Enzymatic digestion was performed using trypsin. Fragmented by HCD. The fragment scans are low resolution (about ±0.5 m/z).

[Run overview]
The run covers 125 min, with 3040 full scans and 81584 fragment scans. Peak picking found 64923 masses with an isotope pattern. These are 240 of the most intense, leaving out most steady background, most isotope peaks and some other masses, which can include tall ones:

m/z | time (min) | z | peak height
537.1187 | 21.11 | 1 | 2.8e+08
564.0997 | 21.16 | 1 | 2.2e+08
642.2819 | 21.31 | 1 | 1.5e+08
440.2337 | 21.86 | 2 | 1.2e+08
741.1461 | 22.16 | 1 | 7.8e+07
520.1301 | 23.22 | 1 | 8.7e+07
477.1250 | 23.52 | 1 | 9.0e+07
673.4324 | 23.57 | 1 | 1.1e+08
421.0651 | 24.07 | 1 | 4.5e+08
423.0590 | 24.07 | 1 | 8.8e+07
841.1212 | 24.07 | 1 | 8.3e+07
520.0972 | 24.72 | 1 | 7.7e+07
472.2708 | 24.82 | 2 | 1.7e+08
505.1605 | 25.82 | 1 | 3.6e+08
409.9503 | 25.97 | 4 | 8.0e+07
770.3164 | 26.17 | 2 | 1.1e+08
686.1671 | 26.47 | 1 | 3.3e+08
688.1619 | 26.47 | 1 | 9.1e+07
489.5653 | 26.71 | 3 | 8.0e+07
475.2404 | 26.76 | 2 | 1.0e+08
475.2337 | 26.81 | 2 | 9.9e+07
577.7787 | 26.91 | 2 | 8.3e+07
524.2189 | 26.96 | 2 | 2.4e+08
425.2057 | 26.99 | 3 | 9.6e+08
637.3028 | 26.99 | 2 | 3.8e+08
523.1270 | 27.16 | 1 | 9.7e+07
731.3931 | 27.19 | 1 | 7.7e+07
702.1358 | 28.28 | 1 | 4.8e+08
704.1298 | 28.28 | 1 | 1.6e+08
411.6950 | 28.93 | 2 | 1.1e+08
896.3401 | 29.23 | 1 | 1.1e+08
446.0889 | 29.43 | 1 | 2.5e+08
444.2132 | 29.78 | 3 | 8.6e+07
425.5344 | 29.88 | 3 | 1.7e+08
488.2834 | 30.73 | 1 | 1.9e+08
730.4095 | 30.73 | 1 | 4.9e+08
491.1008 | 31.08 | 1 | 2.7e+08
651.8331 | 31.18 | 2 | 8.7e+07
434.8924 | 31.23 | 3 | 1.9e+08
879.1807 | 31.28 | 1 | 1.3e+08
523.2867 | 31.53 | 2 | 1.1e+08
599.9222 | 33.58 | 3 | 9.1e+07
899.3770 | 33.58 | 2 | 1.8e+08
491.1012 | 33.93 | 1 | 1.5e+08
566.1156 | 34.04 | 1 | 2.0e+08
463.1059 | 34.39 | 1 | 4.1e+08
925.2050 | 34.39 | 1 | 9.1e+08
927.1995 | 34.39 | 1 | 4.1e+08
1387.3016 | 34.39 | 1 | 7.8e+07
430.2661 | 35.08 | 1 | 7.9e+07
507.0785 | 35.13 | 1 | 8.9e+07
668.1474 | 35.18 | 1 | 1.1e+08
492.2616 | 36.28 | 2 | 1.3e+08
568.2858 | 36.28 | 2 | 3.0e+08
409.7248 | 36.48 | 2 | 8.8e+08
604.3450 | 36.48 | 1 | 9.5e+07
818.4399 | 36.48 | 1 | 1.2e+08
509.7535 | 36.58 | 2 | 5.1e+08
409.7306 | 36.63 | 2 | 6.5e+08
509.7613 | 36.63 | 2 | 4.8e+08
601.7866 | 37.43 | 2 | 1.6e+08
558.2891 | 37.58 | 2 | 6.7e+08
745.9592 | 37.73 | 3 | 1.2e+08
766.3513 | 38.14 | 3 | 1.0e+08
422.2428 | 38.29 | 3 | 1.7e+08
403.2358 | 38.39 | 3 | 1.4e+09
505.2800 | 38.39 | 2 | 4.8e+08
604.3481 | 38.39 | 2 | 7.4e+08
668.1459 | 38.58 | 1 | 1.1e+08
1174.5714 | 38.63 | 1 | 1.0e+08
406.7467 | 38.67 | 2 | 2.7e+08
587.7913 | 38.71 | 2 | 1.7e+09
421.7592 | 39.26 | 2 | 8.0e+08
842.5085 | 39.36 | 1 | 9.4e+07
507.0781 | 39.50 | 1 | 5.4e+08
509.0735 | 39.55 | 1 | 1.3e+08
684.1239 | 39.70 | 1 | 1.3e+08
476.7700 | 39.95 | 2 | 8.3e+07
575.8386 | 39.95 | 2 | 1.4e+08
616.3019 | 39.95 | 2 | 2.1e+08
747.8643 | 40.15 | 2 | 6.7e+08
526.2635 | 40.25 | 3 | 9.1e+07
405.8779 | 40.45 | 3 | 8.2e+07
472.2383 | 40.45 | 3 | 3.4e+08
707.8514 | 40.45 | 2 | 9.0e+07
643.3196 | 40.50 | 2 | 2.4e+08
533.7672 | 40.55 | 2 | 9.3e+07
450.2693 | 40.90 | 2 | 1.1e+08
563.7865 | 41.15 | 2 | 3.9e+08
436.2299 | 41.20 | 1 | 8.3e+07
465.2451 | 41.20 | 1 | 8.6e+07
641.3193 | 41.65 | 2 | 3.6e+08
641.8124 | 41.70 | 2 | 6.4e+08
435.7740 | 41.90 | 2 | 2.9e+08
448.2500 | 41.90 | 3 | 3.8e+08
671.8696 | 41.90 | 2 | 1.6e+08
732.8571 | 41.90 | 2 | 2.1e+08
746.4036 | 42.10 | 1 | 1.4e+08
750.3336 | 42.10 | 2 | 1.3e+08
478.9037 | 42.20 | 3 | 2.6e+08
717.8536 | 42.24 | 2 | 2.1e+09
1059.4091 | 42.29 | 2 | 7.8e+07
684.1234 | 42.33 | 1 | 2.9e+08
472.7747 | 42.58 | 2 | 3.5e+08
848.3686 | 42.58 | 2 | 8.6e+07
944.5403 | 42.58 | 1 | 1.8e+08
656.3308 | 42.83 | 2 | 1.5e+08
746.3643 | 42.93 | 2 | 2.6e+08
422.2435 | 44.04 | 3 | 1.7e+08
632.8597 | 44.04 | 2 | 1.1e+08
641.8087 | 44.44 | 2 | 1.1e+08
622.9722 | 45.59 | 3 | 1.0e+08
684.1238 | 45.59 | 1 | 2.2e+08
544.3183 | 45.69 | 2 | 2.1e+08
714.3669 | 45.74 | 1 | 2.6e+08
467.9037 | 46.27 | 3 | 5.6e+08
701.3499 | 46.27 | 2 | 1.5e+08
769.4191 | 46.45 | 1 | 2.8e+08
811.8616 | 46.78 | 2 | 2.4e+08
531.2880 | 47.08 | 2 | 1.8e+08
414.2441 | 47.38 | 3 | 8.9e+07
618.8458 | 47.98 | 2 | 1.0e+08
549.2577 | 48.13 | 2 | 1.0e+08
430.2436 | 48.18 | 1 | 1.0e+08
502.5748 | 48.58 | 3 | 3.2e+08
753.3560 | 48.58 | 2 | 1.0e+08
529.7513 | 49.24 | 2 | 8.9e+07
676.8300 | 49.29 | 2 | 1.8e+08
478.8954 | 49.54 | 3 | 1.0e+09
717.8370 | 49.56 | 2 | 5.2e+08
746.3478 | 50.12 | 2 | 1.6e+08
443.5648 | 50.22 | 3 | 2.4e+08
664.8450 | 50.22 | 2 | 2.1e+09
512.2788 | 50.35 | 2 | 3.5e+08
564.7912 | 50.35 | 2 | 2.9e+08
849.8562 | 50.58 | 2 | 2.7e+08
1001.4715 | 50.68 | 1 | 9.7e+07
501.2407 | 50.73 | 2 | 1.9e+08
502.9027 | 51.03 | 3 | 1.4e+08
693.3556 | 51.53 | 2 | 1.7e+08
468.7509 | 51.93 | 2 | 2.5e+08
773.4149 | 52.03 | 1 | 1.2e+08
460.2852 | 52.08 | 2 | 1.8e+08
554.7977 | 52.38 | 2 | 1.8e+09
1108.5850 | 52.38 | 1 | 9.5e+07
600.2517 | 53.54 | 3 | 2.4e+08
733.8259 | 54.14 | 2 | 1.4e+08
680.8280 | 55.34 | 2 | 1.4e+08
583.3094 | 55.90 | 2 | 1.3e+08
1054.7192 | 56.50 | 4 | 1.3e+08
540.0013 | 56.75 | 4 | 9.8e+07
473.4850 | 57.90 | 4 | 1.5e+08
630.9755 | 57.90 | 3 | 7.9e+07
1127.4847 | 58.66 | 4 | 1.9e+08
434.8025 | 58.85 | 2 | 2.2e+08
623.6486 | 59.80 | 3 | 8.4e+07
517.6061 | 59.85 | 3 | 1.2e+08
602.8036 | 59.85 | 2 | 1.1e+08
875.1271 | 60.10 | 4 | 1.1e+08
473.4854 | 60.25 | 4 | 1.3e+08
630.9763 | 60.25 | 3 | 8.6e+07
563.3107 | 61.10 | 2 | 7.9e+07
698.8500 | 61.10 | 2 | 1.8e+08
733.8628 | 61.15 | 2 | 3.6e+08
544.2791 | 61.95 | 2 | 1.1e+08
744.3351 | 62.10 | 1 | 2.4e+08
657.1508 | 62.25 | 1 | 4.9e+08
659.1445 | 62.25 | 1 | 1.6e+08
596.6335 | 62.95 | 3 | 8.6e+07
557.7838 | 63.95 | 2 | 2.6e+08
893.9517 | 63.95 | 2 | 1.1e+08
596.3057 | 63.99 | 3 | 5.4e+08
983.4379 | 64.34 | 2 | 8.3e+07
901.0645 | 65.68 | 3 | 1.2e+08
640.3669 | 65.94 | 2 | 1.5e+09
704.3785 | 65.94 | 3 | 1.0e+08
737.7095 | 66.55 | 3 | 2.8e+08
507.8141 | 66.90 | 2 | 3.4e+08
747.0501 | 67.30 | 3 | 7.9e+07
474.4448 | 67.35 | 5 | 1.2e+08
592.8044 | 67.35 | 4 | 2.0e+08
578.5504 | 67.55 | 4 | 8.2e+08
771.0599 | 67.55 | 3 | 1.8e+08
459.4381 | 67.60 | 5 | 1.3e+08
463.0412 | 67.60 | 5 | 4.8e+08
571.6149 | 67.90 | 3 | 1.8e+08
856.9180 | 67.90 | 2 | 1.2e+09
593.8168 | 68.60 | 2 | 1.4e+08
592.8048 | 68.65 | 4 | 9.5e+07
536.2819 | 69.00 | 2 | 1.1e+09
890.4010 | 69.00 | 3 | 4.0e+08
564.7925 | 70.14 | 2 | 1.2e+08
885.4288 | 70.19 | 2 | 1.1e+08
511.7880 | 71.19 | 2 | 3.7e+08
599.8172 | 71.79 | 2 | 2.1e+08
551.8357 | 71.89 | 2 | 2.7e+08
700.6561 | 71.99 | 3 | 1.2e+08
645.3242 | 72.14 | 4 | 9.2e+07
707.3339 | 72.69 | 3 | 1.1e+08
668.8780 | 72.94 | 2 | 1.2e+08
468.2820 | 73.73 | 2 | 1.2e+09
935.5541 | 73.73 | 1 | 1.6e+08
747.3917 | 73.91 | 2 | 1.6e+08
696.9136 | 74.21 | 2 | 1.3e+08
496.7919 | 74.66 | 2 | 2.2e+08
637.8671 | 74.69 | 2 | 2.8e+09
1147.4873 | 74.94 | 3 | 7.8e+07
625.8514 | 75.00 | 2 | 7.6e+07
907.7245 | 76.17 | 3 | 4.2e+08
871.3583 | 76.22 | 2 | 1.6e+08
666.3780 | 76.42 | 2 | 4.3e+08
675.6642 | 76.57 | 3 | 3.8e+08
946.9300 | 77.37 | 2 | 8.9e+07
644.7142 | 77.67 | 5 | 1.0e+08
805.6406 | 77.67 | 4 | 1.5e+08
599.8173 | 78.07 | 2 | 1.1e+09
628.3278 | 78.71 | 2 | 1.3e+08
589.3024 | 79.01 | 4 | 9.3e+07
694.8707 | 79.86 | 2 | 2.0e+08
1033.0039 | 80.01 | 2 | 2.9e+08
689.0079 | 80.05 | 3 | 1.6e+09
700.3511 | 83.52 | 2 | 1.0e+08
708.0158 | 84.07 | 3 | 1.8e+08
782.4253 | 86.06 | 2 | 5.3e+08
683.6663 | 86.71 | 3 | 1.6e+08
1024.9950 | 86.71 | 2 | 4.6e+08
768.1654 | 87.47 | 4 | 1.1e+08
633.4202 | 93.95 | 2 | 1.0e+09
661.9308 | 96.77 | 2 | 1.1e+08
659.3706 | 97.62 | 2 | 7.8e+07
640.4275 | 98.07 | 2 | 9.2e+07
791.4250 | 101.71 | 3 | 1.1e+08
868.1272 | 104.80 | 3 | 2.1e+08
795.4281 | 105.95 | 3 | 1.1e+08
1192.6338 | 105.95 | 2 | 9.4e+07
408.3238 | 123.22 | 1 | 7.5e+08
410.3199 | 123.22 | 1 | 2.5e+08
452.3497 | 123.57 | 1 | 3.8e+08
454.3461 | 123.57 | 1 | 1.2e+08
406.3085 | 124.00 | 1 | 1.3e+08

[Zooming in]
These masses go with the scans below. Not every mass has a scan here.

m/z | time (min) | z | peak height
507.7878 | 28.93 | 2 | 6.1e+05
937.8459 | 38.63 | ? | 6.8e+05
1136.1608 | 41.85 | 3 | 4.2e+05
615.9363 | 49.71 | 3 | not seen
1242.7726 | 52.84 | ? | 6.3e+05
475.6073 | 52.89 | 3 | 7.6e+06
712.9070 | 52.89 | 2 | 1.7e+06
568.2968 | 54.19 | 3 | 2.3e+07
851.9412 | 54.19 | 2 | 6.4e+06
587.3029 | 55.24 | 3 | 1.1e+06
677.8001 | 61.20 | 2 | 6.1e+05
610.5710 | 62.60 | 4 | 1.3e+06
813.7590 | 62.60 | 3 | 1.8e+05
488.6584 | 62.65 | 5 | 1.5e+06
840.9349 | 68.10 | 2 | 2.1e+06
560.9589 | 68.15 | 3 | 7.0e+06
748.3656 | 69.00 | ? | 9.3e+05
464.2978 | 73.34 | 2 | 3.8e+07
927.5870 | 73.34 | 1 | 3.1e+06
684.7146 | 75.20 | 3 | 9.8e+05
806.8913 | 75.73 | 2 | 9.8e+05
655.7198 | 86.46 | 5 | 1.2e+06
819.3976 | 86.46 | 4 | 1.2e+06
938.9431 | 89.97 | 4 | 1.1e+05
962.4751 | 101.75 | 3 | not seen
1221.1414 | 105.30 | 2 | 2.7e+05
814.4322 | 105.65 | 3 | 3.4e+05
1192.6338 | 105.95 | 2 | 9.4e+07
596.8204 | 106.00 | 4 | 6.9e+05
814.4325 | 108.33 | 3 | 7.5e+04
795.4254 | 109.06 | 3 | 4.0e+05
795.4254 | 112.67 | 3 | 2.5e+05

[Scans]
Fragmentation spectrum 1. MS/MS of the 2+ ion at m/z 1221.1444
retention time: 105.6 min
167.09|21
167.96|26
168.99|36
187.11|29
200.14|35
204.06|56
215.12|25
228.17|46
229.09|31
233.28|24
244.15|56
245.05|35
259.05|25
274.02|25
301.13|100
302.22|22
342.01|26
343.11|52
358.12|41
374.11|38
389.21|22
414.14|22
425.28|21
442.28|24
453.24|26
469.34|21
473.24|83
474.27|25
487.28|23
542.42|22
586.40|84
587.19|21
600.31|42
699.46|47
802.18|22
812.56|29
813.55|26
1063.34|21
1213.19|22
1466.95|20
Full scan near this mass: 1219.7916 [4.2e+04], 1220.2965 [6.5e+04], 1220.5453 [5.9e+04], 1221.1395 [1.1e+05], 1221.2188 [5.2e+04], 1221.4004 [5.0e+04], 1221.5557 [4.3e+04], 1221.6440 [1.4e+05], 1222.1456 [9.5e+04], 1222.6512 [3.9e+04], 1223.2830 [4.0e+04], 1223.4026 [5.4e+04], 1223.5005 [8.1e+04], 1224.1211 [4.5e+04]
Candidate: ILDEEVFEGDIQQLLIIGD[Carbamidomethyl]PK
Confidence: very weak, 25%
Alternatives: ILDEEVFEGDIQQLLIIGDPK[Carbamidomethyl] - very weak, 10%
The fragments leave the site open.
Annotation under the best match: y2 (244.15), b4-H2O (453.24), y4 (473.24), y4 M+1 (474.27), y5 (586.40), b5 (600.31), y6 (699.46), y7 (812.56), y13 (1466.95)

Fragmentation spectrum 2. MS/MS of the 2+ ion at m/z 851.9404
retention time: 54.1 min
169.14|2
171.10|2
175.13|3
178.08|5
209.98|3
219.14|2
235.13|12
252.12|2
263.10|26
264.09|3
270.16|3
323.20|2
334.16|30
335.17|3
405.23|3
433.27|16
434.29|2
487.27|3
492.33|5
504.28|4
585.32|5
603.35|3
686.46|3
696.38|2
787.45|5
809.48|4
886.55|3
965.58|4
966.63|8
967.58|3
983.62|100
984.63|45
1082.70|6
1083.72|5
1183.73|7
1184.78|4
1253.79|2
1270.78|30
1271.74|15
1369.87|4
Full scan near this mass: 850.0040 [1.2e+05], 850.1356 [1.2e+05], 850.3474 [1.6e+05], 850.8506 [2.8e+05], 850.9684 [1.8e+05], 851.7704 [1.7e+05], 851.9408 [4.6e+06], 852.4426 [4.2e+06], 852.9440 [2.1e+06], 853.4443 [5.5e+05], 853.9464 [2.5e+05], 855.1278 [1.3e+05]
Candidate: DFAVSTVPVTSSSHLR
Confidence: very strong, 99%
Alternatives: none
Annotation: y1 (175.13), a2 (235.13), b2 (263.10), b3 (334.16), a4 (405.23), b4 (433.27), b4 M+1 (434.29), b6-H2O (603.35), y6 (686.46), y7 (787.45), y8 (886.55), y9-H2O (965.58), y9-NH3 (966.63), y9-NH3 M+1 (967.58), y9 (983.62), y9 M+1 (984.63), y10 (1082.70), y10 M+1 (1083.72), y11 (1183.73), y11 M+1 (1184.78), y12-NH3 (1253.79), y12 (1270.78), y12 M+1 (1271.74), y13 (1369.87)

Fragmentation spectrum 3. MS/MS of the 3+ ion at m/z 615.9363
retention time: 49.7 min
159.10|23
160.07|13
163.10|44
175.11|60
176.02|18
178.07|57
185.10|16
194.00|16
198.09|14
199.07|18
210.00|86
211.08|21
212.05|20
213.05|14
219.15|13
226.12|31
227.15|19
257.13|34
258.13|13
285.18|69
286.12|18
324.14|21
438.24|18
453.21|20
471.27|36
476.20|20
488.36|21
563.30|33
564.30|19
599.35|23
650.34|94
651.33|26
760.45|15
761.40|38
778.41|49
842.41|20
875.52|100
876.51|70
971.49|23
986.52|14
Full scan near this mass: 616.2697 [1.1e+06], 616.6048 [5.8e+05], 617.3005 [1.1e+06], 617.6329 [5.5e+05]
Candidate: HFWQQDEPQSSWDR
Confidence: very strong, 99%
Alternatives: none
Annotation: imm W (159.10), y1 (175.11), a2 (257.13), b2 (285.18), y7++ (438.24), b3-H2O (453.21), b3 (471.27), y3 (476.20), y4 (563.30), b4 (599.35), y5 (650.34), y5 M+1 (651.33), y6-H2O (760.45), y6-NH3 (761.40), y6 (778.41), b6 (842.41), y7 (875.52), y7 M+1 (876.51), b7 (971.49), y8-H2O (986.52)

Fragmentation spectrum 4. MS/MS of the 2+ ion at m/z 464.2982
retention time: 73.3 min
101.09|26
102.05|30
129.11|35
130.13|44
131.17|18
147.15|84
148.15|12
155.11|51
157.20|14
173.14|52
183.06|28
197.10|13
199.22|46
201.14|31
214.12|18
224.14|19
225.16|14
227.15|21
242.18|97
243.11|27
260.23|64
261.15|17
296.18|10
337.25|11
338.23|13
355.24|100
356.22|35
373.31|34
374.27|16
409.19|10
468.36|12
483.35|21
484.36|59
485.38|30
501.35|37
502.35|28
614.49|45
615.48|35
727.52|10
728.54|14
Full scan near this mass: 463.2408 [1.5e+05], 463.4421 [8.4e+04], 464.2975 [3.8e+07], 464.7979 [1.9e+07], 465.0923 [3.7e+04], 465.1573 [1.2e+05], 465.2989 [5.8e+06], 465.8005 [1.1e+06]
Candidate: EALLQLLK
Confidence: very strong, 99%
Alternatives: none
Annotation: a1 (102.05), y1-H2O (129.11), y1 (147.15), a2 (173.14), b2-H2O (183.06), b2 (201.14), y2-H2O (242.18), y2 (260.23), b3-H2O (296.18), y3 (373.31), b4-H2O (409.19), y4-H2O (483.35), y4 (501.35), y5 (614.49), y6 (727.52)

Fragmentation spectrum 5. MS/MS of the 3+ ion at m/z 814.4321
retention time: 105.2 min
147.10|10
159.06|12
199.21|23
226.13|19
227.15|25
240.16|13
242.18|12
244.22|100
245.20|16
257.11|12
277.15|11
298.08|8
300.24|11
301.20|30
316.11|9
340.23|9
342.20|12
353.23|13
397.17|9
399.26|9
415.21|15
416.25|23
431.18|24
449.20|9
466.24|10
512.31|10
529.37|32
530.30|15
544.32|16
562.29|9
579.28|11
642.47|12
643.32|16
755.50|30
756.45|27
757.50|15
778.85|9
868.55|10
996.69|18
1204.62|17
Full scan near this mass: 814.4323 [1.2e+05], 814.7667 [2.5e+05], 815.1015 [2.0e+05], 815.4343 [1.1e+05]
Candidate: ILDEE[Carbamidomethyl]VFEGDIQQLLIIGDPK
Confidence: very weak, 20%
Alternatives: ILDE[Carbamidomethyl]EVFEGDIQQLLIIGDPK - very weak, 20%; [Carbamidomethyl]-ILDEEVFEGDIQQLLIIGDPK - very weak, 15%; ILD[Carbamidomethyl]EEVFEGDIQQLLIIGDPK - very weak, 10%
The fragments leave the site open.
Annotation under the best match: y1 (147.10), a2 (199.21), y2-H2O (226.13), b2 or y2-NH3 (227.15), y2 (244.22), b3 or y3-NH3 (342.20), y4-NH3 (399.26), y4 (416.25), y5-NH3 (512.31), y5 (529.37), y5 M+1 (530.30), y6 (642.47), y7 (755.50), y8 (868.55), y9 (996.69), b10 (1204.62)

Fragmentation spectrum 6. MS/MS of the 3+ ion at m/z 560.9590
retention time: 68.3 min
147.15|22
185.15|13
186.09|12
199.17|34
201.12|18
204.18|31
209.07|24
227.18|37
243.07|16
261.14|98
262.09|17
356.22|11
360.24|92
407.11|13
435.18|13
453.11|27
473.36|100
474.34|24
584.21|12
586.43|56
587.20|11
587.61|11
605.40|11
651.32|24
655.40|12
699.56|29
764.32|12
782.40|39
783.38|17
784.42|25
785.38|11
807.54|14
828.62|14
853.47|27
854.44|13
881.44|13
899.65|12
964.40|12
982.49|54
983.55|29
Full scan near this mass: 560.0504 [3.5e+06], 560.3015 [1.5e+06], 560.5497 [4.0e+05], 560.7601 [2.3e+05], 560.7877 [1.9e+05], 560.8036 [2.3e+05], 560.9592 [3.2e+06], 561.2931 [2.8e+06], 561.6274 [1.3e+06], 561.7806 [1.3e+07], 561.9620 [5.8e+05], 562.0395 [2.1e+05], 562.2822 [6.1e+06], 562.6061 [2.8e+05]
Candidate: TPHAEDMAELIIVGGK
Confidence: very strong, 99%
Alternatives: none
Annotation: y1 (147.15), b2 (199.17), y2 (204.18), y3 (261.14), y4 (360.24), b4 (407.11), y5 (473.36), y5 M+1 (474.34), y6 (586.43), b6 (651.32), y7 (699.56), b7-H2O (764.32), b7 (782.40), b7 M+1 (783.38), y8 (828.62), b8 (853.47), b8 M+1 (854.44), y9 (899.65), b9-H2O (964.40), b9 (982.49), b9 M+1 (983.55)

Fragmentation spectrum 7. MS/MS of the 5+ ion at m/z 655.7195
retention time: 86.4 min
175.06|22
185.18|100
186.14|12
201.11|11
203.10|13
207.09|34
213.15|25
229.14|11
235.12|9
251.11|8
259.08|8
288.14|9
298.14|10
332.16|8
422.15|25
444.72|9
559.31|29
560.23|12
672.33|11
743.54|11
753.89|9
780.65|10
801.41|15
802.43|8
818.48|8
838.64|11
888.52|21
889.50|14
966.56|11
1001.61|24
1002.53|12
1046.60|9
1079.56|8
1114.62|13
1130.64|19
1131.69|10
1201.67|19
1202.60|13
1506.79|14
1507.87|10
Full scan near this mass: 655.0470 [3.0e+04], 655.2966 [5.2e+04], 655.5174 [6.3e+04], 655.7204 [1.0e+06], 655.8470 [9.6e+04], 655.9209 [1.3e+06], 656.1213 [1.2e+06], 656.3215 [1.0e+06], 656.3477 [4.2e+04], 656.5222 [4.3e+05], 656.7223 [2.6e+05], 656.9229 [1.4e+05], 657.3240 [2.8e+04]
Candidate: VLDSFSNGVQHLDDLKGTFAELSELHC[Carbamidomethyl]DK
Confidence: strong, 90%
Alternatives: none
Annotation: a2 (185.18), b2 (213.15), y3 (422.15), y7++ (444.72), y4 (559.31), y4 M+1 (560.23), y5 (672.33), y19+++ (743.54), y13++ (753.89), y6 (801.41), y7 (888.52), y7 M+1 (889.50), y8 (1001.61), y8 M+1 (1002.53), y19++ (1114.62), y9 (1130.64), y9 M+1 (1131.69), y10 (1201.67), y10 M+1 (1202.60), y13 (1506.79), y13 M+1 (1507.87)

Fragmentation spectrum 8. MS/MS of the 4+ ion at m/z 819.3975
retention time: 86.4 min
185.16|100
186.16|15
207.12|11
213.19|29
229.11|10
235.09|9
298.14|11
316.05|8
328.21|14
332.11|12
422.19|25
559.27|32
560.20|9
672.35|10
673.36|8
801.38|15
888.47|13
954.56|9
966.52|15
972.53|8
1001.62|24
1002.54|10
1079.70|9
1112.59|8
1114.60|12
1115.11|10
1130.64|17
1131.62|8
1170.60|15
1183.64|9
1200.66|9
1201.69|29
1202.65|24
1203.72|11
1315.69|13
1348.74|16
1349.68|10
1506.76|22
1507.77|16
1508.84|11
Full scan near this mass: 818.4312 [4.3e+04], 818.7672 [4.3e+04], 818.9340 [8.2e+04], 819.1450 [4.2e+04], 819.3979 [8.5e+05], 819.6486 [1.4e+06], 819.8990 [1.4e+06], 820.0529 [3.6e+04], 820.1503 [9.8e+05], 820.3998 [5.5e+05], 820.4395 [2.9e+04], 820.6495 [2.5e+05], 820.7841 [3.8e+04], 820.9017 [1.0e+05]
Same neutral mass as scan 7, in a different charge state and at about the same time. Recurring here: that scan's y5, y6, y7, y8, y9, y10, y13 and y19++.
Candidate: VLDSFSNGVQHLDDLKGTFAELSELHC[Carbamidomethyl]DK
Confidence: very strong, 99%
Alternatives: none
Annotation: a2 (185.16), b2 (213.19), b3 (328.21), y3 (422.19), y4 (559.27), y4 M+1 (560.20), y5 (672.35), y6 (801.38), y7 (888.47), y8 (1001.62), y8 M+1 (1002.54), y9-H2O (1112.59), y19++ (1114.60), y9 (1130.64), y9 M+1 (1131.62), y10-H2O (1183.64), y10 (1201.69), y10 M+1 (1202.65), y11 (1348.74), y11 M+1 (1349.68), y13 (1506.76), y13 M+1 (1507.77)

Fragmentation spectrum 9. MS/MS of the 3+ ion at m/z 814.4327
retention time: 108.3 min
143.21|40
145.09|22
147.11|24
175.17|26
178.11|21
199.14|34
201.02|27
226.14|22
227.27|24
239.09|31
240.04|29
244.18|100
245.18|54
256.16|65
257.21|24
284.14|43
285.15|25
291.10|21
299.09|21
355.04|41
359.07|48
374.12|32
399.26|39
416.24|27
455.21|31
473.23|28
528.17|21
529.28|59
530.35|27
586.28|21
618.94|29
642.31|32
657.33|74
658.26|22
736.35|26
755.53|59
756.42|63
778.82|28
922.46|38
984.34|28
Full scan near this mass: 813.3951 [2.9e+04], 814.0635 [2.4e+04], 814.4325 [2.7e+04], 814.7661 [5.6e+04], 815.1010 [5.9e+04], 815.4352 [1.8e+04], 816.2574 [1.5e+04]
Candidate: [Carbamidomethyl]-ILDEEVFEGDIQQLLIIGDPK
Confidence: moderate, 75%
Alternatives: none
Annotation: a1 (143.21), y1 (147.11), y2-H2O (226.14), y2 (244.18), a2 (256.16), b2 (284.14), y3 (359.07), b3 (399.26), y4 (416.24), b4 (528.17), y5 (529.28), y5 M+1 (530.35), y6 (642.31), b5 (657.33), b5 M+1 (658.26), y7 (755.53), b6 (756.42)

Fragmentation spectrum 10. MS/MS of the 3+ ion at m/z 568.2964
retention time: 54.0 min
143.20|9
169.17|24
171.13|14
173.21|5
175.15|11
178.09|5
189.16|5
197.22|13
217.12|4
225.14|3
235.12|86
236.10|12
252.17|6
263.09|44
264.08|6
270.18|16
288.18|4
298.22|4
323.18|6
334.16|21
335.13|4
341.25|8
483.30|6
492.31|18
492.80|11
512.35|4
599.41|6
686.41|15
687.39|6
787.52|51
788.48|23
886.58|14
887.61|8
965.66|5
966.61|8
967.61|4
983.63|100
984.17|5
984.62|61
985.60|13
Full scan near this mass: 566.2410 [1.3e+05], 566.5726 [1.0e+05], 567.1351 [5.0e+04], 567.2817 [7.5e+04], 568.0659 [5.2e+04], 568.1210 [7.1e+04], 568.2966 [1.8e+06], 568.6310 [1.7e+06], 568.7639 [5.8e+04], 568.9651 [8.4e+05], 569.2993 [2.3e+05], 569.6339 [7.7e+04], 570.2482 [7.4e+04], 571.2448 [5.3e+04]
Same neutral mass as scan 2, at another charge and at about the same time. The peaks in common include that scan's b2, b3, y1, y6, y7, y8 and y9.
Candidate: DFAVSTVPVTSSSHLR
Confidence: very strong, 99%
Alternatives: none
Annotation: y1 (175.15), b4++ (217.12), a2 (235.12), b2 (263.09), y2-H2O (270.18), y2 (288.18), b3 (334.16), y9-H2O++ (483.30), y9++ or a5 (492.31), y4 (512.35), y5 (599.41), y6 (686.41), y6 M+1 (687.39), y7 (787.52), y7 M+1 (788.48), y8 (886.58), y8 M+1 (887.61), y9-H2O (965.66), y9-NH3 (966.61), y9-NH3 M+1 (967.61), y9 (983.63)

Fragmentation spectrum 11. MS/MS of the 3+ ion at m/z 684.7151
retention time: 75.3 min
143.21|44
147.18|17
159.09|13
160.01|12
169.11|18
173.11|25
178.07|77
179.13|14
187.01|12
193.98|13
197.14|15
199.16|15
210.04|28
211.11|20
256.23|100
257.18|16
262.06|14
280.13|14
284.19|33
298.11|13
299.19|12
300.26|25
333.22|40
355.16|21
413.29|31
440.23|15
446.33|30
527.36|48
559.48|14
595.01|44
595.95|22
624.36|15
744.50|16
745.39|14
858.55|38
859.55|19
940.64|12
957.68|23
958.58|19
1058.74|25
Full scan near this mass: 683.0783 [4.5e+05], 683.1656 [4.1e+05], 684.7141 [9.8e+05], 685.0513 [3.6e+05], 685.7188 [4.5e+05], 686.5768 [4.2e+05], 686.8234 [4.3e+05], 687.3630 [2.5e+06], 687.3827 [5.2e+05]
Candidate: [Carbamidomethyl]-LIQDPVTGLTVNGQIIGEK
Confidence: moderate, 70%
Alternatives: none
Annotation: a1 (143.21), y1 (147.18), a2 (256.23), b2 (284.19), y3 (333.22), y4 (446.33), b4 (527.36), y5 (559.48), b5 (624.36), y7 (744.50), y8 (858.55), y8 M+1 (859.55), y9 (957.68), y10 (1058.74)

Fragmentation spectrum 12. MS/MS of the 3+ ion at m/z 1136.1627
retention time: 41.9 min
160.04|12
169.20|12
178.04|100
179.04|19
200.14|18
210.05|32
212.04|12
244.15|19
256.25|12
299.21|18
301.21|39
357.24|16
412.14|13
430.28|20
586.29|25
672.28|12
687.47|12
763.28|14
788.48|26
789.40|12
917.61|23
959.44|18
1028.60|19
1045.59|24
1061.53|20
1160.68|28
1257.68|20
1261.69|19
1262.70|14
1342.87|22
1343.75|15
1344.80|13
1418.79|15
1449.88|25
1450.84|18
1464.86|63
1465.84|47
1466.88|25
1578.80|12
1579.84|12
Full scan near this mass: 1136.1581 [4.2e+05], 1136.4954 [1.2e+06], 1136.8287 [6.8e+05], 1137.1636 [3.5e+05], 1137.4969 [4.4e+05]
Candidate: AKVPTDEC[Carbamidomethyl]C[Carbamidomethyl]PVC[Carbamidomethyl]PEGQESTTDQETTGVEGPK
Confidence: very strong, 99%
Alternatives: none
Annotation: b2 (200.14), y2 (244.15), b3 (299.21), y3 (301.21), y4-H2O (412.14), y4 (430.28), y6 (586.29), y7 (687.47), y8 (788.48), y8 M+1 (789.40), y9 (917.61), y10-NH3 (1028.60), y10 (1045.59), b9 (1061.53), y11 (1160.68), b11 (1257.68), y12 (1261.69), y12 M+1 (1262.70), y14 (1449.88), y14 M+1 (1450.84), y15 (1578.80), y15 M+1 (1579.84)

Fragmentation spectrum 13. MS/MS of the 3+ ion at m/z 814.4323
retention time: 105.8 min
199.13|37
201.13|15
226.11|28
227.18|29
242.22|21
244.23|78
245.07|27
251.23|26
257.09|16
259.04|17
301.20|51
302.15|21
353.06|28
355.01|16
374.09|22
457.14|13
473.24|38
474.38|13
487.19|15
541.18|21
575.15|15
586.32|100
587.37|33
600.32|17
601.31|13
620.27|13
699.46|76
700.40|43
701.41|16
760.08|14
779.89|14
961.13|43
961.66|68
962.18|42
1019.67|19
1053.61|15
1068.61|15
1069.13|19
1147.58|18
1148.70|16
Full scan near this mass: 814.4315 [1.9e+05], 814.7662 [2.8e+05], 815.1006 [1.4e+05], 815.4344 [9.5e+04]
Candidate: ILDEEVFEGDIQQLLIIGD[Carbamidomethyl]PK
Confidence: weak, 40%
Alternatives: none
Annotation: a2 (199.13), y2-H2O (226.11), b2 (227.18), y2 (244.23), y4 (473.24), y4 M+1 (474.38), y5 (586.32), y5 M+1 (587.37), b5 (600.32), y6 (699.46), y6 M+1 (700.40), y9 (1053.61), b10 (1147.58), b10 M+1 (1148.70)

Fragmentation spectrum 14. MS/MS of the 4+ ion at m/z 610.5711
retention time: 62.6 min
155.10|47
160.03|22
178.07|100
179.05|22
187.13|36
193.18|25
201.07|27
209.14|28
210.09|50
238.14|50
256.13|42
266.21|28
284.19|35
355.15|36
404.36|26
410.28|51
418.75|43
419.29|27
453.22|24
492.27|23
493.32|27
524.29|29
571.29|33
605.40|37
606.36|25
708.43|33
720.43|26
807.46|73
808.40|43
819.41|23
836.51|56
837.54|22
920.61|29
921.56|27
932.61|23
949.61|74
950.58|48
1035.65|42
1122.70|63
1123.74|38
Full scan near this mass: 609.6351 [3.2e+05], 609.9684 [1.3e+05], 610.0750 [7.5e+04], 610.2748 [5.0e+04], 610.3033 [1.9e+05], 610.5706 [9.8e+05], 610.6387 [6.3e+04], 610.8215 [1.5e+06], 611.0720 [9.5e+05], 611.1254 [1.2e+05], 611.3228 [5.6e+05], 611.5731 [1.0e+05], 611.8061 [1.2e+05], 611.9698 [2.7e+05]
Candidate: KAVGHLDDLPGTLSDLSDLHAHK
Confidence: very strong, 99%
Alternatives: none
Annotation: y2-H2O (266.21), y2 (284.19), y3 (355.15), y7++ (404.36), b8++ (418.75), y4 (492.27), b5 (493.32), y5 (605.40), y6 (720.43), y7 (807.46), y7 M+1 (808.40), b8-NH3 (819.41), b8 (836.51), b8 M+1 (837.54), y8 (920.61), b9-NH3 (932.61), b9 (949.61), b9 M+1 (950.58), y9 (1035.65), y10 (1122.70), y10 M+1 (1123.74)

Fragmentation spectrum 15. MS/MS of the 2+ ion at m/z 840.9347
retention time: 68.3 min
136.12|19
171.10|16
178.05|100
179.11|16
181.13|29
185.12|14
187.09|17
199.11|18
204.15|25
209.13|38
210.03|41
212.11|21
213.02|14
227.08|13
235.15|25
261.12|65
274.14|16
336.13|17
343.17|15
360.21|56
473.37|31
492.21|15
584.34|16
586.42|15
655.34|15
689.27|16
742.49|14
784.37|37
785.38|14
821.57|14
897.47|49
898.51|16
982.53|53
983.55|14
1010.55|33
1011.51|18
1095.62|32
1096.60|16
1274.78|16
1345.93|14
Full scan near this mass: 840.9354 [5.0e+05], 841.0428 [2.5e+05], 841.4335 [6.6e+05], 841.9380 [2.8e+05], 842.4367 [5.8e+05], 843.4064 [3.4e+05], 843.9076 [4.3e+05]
Same neutral mass as scan 6, at another charge and at about the same time. Recurring here: that scan's b2, b9, y2, y3, y4, y5 and y6.
Candidate: TPHAEDMAELIIVGGK
Confidence: very strong, 99%
Alternatives: none
Annotation: a2 (171.10), b2-H2O (181.13), y2-NH3 (187.09), b2 (199.11), y2 (204.15), y3 (261.12), b3 (336.13), y4-NH3 (343.17), y4 (360.21), y5 (473.37), y6 (586.42), b9 (982.53), b9 M+1 (983.55), b10 (1095.62), b10 M+1 (1096.60), y12 (1274.78), y13 (1345.93)

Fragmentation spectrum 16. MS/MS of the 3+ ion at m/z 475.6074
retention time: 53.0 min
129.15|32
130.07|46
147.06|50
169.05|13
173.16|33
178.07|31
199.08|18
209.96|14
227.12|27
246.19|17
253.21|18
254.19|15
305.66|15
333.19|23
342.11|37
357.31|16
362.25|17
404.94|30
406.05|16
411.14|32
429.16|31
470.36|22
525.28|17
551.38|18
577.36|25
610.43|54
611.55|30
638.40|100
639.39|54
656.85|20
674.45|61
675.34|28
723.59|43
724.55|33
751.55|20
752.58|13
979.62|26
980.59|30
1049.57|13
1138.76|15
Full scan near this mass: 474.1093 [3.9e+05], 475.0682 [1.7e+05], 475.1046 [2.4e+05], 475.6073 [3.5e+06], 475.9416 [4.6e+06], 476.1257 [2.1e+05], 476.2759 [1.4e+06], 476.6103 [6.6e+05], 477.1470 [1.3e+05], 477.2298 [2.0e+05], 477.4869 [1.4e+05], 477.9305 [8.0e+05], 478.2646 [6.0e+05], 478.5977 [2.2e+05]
Candidate: LSLRPALPEDSVK
Confidence: very strong, 99%
Alternatives: none
Annotation: y1-H2O (129.15), y1 (147.06), a2 (173.16), y2 (246.19), y3 (333.19), b4 (470.36), y5 (577.36), b6 (638.40), b6 M+1 (639.39), y12++ (656.85), y6 (674.45), y6 M+1 (675.34), b7 (751.55)

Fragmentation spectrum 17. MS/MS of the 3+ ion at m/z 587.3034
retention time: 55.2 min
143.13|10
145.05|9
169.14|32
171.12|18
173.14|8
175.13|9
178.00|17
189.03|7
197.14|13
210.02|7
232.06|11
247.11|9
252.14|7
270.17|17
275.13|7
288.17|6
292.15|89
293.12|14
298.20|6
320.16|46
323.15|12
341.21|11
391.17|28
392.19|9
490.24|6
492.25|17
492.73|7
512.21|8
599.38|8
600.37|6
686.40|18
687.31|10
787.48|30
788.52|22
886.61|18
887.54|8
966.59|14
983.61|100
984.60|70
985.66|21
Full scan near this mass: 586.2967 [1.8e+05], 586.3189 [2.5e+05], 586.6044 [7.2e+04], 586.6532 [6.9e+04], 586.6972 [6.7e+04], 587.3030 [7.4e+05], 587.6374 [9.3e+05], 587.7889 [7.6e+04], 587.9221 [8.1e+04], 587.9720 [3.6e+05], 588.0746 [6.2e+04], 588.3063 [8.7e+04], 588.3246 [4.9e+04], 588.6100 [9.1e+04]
Compared with scan 10, the neutral mass is about 57.02 Da heavier. The peaks in common include that scan's y1, y2, y4, y5, y6, y7, y8 and y9. Moved by the same mass: scan 10's b2 to 320.16, b3 to 391.17.
Candidate: [Carbamidomethyl]-DFAVSTVPVTSSSHLR
Confidence: moderate, 80%
Alternatives: D[Carbamidomethyl]FAVSTVPVTSSSHLR - very weak, 5%
The fragments leave the site open.
Annotation under the best match: a1 or y2++ (145.05), b1 (173.14), y1 (175.13), y2-H2O (270.17), y2 (288.17), a2 (292.15), b2 (320.16), b3 (391.17), b3 M+1 (392.19), b4 (490.24), y9++ (492.25), y4 (512.21), y5 (599.38), y6 (686.40), y6 M+1 (687.31), y7 (787.48), y8 (886.61), y8 M+1 (887.54), y9-NH3 (966.59), y9 (983.61), y9 M+1 (984.60)

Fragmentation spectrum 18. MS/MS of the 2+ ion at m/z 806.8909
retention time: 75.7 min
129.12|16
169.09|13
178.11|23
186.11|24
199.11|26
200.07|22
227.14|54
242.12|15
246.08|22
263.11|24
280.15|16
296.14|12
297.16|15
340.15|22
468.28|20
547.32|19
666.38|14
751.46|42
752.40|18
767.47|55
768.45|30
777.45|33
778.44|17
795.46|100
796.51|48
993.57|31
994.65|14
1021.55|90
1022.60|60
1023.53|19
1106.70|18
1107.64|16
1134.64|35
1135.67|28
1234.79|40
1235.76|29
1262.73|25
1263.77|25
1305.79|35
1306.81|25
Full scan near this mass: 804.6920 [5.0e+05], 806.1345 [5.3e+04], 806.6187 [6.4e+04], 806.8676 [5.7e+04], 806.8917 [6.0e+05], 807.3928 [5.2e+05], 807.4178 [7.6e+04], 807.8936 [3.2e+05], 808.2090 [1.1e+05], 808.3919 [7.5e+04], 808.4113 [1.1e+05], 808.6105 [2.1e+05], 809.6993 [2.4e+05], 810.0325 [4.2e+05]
Candidate: RFGGEFTPELQANF
Confidence: strong, 90%
Alternatives: none
Annotation: a1 (129.12), y2-NH3 (263.11), y2 (280.15), b5 (547.32), a6 (666.38), b7-H2O (777.45), b7 (795.46), b7 M+1 (796.51), b9 (1021.55), b9 M+1 (1022.60), a10 (1106.70), b10 (1134.64), b10 M+1 (1135.67), b11 (1262.73), b11 M+1 (1263.77)

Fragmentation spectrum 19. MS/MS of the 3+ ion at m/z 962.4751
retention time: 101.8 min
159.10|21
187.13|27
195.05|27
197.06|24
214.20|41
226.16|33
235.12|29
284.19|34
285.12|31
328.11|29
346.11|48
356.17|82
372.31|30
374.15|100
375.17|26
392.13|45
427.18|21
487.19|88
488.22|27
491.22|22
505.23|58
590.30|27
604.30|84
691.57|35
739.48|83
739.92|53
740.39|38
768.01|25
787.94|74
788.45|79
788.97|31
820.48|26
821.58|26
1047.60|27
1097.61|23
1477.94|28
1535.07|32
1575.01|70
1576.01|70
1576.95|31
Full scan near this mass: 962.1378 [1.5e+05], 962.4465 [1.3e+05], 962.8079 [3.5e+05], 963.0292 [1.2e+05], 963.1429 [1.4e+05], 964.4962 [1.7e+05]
Candidate: no confident match

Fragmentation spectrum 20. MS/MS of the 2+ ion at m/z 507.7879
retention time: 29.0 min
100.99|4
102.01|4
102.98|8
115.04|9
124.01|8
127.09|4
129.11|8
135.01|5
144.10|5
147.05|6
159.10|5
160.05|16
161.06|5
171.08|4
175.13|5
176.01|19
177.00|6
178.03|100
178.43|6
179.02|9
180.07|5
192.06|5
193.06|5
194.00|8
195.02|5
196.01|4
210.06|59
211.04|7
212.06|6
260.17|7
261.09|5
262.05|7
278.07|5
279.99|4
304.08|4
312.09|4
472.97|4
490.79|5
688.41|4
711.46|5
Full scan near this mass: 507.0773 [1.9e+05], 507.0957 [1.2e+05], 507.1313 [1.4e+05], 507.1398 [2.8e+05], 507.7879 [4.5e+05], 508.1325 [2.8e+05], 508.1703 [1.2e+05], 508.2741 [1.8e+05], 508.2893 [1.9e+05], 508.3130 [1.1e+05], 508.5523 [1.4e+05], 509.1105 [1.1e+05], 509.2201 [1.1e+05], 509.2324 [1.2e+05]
Candidate: no peptide assigned

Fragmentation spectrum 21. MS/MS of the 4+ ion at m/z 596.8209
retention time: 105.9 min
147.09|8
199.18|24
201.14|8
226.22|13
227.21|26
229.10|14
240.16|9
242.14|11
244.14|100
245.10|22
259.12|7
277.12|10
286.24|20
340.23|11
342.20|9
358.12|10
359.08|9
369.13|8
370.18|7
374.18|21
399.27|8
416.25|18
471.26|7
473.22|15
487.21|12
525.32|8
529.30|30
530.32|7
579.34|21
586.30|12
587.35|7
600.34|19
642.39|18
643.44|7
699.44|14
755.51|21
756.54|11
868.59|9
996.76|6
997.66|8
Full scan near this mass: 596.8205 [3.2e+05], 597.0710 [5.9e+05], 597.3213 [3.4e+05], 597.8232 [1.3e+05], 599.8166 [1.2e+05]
Candidate: ILDEEVFEGDIQQLLIIGDPK
Confidence: very strong, 99%
Alternatives: none
Annotation: y1 (147.09), a2 (199.18), y2-H2O (226.22), b2 (227.21), y2 (244.14), b3 (342.20), y4-NH3 (399.27), y4 (416.25), b4 (471.26), y5 (529.30), y5 M+1 (530.32), b5 (600.34), y6 (642.39), y6 M+1 (643.44), b6 (699.44), y7 (755.51), y7 M+1 (756.54), y8 (868.59), y9 (996.76)

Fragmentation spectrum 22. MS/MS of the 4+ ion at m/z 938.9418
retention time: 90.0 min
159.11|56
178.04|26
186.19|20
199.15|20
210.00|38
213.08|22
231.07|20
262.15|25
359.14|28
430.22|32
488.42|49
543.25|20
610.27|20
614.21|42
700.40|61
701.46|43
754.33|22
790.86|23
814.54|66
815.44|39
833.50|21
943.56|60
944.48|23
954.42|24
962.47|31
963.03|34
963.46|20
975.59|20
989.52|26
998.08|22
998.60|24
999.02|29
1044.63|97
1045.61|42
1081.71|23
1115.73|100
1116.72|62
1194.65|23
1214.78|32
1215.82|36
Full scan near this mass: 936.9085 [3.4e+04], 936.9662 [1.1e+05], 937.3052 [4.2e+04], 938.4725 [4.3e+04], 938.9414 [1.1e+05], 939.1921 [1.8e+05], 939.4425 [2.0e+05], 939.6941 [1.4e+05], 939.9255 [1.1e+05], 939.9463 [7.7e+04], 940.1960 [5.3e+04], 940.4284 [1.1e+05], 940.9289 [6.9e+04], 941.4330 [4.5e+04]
Candidate: ATGHSYEKYNNWETIEAWTEQVATENPDLISR
Confidence: strong, 90%
Alternatives: none
Annotation: imm W (159.11), y2 (262.15), y4 (488.42), y6 (700.40), b13++ (790.86), y7 (814.54), y7 M+1 (815.44), y8 (943.56), y8 M+1 (944.48), b16++ (962.47), b17++ (998.08), y9 (1044.63), y9 M+1 (1045.61), y10 (1115.73), y10 M+1 (1116.72), y30+++ (1194.65), y11 (1214.78)

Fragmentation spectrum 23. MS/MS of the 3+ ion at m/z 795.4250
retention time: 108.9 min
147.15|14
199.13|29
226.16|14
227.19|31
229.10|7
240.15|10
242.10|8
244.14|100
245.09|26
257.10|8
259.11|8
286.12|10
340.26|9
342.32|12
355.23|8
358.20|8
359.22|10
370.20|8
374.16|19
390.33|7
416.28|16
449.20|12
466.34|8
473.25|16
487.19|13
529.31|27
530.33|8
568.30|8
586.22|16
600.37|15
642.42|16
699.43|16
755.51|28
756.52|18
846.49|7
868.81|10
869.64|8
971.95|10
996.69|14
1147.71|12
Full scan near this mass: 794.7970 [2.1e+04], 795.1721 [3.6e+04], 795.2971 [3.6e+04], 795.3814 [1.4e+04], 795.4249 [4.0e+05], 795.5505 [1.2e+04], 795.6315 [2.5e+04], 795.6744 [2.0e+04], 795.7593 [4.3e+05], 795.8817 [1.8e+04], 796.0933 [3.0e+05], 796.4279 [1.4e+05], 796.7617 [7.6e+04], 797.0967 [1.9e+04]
The same neutral mass as scan 21, in a different charge state, but 3 min later. The peaks in common include that scan's b6, y1, y2, y4, y5, y6, y7 and y9.
Candidate: ILDEEVFEGDIQQLLIIGDPK
Confidence: very strong, 99%
Alternatives: none
Annotation: y1 (147.15), a2 (199.13), y2-H2O (226.16), b2 (227.19), y2 (244.14), b3 (342.32), y3 (359.22), y4 (416.28), y5 (529.31), y5 M+1 (530.33), b5 (600.37), y6 (642.42), b6 (699.43), y7 (755.51), b7 (846.49), y9 (996.69), b10 (1147.71)

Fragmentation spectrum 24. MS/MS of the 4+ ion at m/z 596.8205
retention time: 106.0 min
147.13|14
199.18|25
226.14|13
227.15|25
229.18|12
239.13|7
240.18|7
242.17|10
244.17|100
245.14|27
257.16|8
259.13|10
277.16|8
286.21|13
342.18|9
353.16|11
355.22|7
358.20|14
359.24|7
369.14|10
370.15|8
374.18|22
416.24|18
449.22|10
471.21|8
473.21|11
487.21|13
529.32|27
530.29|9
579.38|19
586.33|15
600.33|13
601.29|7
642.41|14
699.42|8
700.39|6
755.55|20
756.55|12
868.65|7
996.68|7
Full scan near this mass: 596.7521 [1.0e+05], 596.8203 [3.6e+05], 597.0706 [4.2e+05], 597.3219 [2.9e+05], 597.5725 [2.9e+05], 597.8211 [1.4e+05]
Same neutral mass as scan 23, in a different charge state, but 3 min earlier. Shared peaks include that scan's y1, y2, y3, y4, y5, y6, y7 and y9.
Candidate: ILDEEVFEGDIQQLLIIGDPK
Confidence: very strong, 99%
Alternatives: none
Annotation: y1 (147.13), a2 (199.18), y2-H2O (226.14), b2 (227.15), y2 (244.17), b3 (342.18), y3 (359.24), y4 (416.24), b4 (471.21), y5 (529.32), y5 M+1 (530.29), b5 (600.33), b5 M+1 (601.29), y6 (642.41), b6 (699.42), y7 (755.55), y7 M+1 (756.55), y8 (868.65), y9 (996.68)

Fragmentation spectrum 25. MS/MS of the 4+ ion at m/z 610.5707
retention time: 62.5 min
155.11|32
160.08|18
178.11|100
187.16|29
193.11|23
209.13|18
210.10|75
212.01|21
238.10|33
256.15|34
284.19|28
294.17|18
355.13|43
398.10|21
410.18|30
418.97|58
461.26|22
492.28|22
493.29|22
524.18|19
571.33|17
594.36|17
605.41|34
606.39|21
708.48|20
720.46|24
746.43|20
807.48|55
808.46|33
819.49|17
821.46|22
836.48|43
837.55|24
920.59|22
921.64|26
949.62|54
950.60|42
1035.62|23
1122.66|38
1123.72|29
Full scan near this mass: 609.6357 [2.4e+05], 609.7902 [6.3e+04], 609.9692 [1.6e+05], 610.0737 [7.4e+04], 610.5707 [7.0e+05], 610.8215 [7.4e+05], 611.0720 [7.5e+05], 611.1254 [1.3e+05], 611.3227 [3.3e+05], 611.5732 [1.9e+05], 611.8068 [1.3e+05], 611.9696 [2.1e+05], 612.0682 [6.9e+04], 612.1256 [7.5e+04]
Same precursor as scan 14 and at about the same time. Recurring here: that scan's y3, y4, y5, y6, y7, y8, y9 and y10.
Candidate: KAVGHLDDLPGTLSDLSDLHAHK
Confidence: very strong, 99%
Alternatives: none
Annotation: y2 (284.19), y3 (355.13), b8++ (418.97), y4 (492.28), b5 (493.29), b10++ (524.18), y5 (605.41), y6 (720.46), y7 (807.48), y7 M+1 (808.46), b8-NH3 (819.49), b8 (836.48), b8 M+1 (837.55), y8 (920.59), a9 (921.64), b9 (949.62), b9 M+1 (950.60), y9 (1035.62), y10 (1122.66), y10 M+1 (1123.72)

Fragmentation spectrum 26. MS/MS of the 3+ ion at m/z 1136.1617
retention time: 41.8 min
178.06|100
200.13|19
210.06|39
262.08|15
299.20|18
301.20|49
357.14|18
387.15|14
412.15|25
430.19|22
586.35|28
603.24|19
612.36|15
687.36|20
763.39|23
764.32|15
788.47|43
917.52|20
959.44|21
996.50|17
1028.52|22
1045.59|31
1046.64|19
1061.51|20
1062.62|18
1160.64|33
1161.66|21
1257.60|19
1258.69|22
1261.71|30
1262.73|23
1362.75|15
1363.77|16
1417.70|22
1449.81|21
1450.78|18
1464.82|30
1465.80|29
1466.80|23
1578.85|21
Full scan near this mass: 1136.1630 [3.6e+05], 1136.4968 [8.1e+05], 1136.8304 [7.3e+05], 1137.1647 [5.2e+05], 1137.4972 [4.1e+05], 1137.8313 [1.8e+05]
Same precursor as scan 12 and at about the same time. Recurring here: that scan's y7, y8, y9, y10, y11, y12, y14 and y15.
Candidate: AKVPTDEC[Carbamidomethyl]C[Carbamidomethyl]PVC[Carbamidomethyl]PEGQESTTDQETTGVEGPK
Confidence: very strong, 99%
Alternatives: none
Annotation: b2 (200.13), b3 (299.20), y3 (301.20), y4-H2O (412.15), y4 (430.19), y6 (586.35), b6 (612.36), y7 (687.36), y8 (788.47), y9 (917.52), y10-NH3 (1028.52), y10 (1045.59), y10 M+1 (1046.64), b9 (1061.51), y11 (1160.64), y11 M+1 (1161.66), b11 (1257.60), y12 (1261.71), y12 M+1 (1262.73), y13 (1362.75), b12 (1417.70), y14 (1449.81), y14 M+1 (1450.78), y15 (1578.85)

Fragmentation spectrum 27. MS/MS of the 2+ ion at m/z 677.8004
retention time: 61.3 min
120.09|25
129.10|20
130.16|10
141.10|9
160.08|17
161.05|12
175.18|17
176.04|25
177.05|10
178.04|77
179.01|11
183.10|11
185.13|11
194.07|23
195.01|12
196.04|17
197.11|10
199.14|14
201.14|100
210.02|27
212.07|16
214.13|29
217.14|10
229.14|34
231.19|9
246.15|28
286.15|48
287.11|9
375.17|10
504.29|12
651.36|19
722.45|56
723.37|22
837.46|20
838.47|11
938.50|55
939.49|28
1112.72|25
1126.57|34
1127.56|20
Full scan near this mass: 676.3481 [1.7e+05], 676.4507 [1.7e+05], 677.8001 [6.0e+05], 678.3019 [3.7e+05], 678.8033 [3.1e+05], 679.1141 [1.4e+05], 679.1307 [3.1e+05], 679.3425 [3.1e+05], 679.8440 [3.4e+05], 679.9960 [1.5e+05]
Candidate: DLGMTDAFEEAR
Confidence: very strong, 99%
Alternatives: none
Annotation: imm F (120.09), y1 (175.18), a2 (201.14), b2 (229.14), y2 (246.15), b3 (286.15), y3 (375.17), y4 (504.29), y5 (651.36), y6 (722.45), y6 M+1 (723.37), y7 (837.46), y7 M+1 (838.47), y8 (938.50), y8 M+1 (939.49), y10 (1126.57), y10 M+1 (1127.56)

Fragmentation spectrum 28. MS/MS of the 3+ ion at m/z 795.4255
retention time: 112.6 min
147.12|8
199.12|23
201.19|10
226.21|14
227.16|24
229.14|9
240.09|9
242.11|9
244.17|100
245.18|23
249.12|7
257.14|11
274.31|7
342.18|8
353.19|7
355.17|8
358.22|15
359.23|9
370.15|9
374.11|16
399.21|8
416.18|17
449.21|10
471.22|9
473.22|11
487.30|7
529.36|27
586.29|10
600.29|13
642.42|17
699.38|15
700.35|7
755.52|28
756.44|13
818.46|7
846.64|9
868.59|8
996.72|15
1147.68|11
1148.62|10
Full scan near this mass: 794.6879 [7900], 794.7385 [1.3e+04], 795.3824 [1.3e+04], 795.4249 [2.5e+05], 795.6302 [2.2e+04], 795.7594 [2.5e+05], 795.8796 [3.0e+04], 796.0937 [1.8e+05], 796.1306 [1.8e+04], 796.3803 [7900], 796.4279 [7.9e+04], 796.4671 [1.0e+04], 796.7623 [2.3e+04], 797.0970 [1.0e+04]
The same neutral mass as scan 21, in a different charge state, but 7 min later. Shared peaks include that scan's y1, y2, y4, y5, y6, y7, y8 and y9.
Candidate: ILDEEVFEGDIQQLLIIGDPK
Confidence: very strong, 99%
Alternatives: none
Annotation: y1 (147.12), a2 (199.12), y2-H2O (226.21), b2 (227.16), y2 (244.17), y3 (359.23), y4-NH3 (399.21), y4 (416.18), b4 (471.22), y5 (529.36), b5 (600.29), y6 (642.42), b6 (699.38), b6 M+1 (700.35), y7 (755.52), y7 M+1 (756.44), a7 (818.46), y8 (868.59), y9 (996.72), b10 (1147.68), b10 M+1 (1148.62)

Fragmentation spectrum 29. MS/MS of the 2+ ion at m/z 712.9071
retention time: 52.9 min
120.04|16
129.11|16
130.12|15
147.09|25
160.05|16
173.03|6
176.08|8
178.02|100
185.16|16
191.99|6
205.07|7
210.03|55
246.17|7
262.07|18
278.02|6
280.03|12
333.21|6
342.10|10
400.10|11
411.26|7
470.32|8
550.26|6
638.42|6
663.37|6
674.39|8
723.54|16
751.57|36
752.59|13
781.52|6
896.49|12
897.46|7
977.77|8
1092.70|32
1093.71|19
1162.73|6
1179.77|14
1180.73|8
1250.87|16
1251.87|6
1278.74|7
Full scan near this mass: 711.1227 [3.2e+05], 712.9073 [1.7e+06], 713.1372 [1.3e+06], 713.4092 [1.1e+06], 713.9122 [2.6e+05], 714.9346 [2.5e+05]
The same neutral mass as scan 16, at another charge and at about the same time. The peaks in common include scan 16's b4, b6, b7, y1, y2, y3 and y6.
Candidate: LSLRPALPEDSVK
Confidence: very strong, 99%
Alternatives: none
Annotation: y1-H2O (129.11), y1 (147.09), a2 (173.03), y2 (246.17), y3 (333.21), b4 (470.32), b5-NH3 (550.26), b6 (638.42), y6 (674.39), a7 (723.54), b7 (751.57), b7 M+1 (752.59), b9 (977.77), b10 (1092.70), b10 M+1 (1093.71), b11-NH3 (1162.73), b11 (1179.77), b11 M+1 (1180.73), a12 (1250.87), b12 (1278.74)

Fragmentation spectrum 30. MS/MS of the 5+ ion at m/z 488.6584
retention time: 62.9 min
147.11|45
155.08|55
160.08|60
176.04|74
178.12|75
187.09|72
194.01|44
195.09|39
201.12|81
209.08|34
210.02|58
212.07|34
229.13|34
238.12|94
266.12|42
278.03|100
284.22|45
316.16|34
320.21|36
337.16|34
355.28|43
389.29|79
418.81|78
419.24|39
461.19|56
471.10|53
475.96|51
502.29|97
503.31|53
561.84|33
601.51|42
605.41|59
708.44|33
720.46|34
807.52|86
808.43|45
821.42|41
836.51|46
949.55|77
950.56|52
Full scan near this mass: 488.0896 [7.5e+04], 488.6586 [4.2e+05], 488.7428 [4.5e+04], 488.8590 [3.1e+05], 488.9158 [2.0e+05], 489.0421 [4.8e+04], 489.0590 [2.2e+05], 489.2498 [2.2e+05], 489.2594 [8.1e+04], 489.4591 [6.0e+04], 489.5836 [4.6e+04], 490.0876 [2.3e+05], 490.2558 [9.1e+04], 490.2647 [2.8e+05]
The same neutral mass as scan 14, in a different charge state and at about the same time. Shared peaks include that scan's b8, b8++, b9, y2, y3, y5, y6 and y7.
Candidate: KAVGHLDDLPGTLSDLSDLHAHK
Confidence: very strong, 99%
Alternatives: none
Annotation: y1 (147.11), y2 (284.22), y3 (355.28), b8++ (418.81), y5 (605.41), y6 (720.46), y7 (807.52), y7 M+1 (808.43), b8 (836.51), b9 (949.55), b9 M+1 (950.56)

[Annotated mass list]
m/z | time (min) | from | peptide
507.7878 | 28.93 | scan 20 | unassigned
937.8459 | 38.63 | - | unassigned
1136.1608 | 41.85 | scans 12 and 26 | AKVPTDEC[Carbamidomethyl]C[Carbamidomethyl]PVC[Carbamidomethyl]PEGQESTTDQETTGVEGPK
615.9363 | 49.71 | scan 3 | HFWQQDEPQSSWDR
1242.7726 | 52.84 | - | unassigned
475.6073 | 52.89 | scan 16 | LSLRPALPEDSVK
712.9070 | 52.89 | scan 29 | LSLRPALPEDSVK
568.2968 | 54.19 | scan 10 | DFAVSTVPVTSSSHLR
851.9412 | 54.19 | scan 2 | DFAVSTVPVTSSSHLR
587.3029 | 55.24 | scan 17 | [Carbamidomethyl]-DFAVSTVPVTSSSHLR (site uncertain)
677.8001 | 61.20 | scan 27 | DLGMTDAFEEAR
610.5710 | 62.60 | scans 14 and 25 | KAVGHLDDLPGTLSDLSDLHAHK
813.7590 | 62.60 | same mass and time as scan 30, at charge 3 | KAVGHLDDLPGTLSDLSDLHAHK
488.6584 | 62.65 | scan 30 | KAVGHLDDLPGTLSDLSDLHAHK
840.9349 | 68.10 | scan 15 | TPHAEDMAELIIVGGK
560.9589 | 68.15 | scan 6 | TPHAEDMAELIIVGGK
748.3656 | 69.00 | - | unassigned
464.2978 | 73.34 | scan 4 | EALLQLLK
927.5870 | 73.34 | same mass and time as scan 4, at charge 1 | EALLQLLK
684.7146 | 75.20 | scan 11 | [Carbamidomethyl]-LIQDPVTGLTVNGQIIGEK (uncertain)
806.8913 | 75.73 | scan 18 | RFGGEFTPELQANF
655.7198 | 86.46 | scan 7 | VLDSFSNGVQHLDDLKGTFAELSELHC[Carbamidomethyl]DK
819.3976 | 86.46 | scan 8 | VLDSFSNGVQHLDDLKGTFAELSELHC[Carbamidomethyl]DK
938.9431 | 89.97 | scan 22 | ATGHSYEKYNNWETIEAWTEQVATENPDLISR
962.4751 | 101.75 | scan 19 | unassigned
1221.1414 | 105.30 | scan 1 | ILDEEVFEGDIQQLLIIGD[Carbamidomethyl]PK (only a guess)
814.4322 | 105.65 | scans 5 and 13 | ILDEEVFEGDIQQLLIIGD[Carbamidomethyl]PK (only a guess)
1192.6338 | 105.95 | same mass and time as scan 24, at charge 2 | ILDEEVFEGDIQQLLIIGDPK
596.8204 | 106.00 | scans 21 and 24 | ILDEEVFEGDIQQLLIIGDPK
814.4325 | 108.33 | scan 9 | [Carbamidomethyl]-ILDEEVFEGDIQQLLIIGDPK (uncertain)
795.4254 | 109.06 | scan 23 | ILDEEVFEGDIQQLLIIGDPK
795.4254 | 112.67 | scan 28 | ILDEEVFEGDIQQLLIIGDPK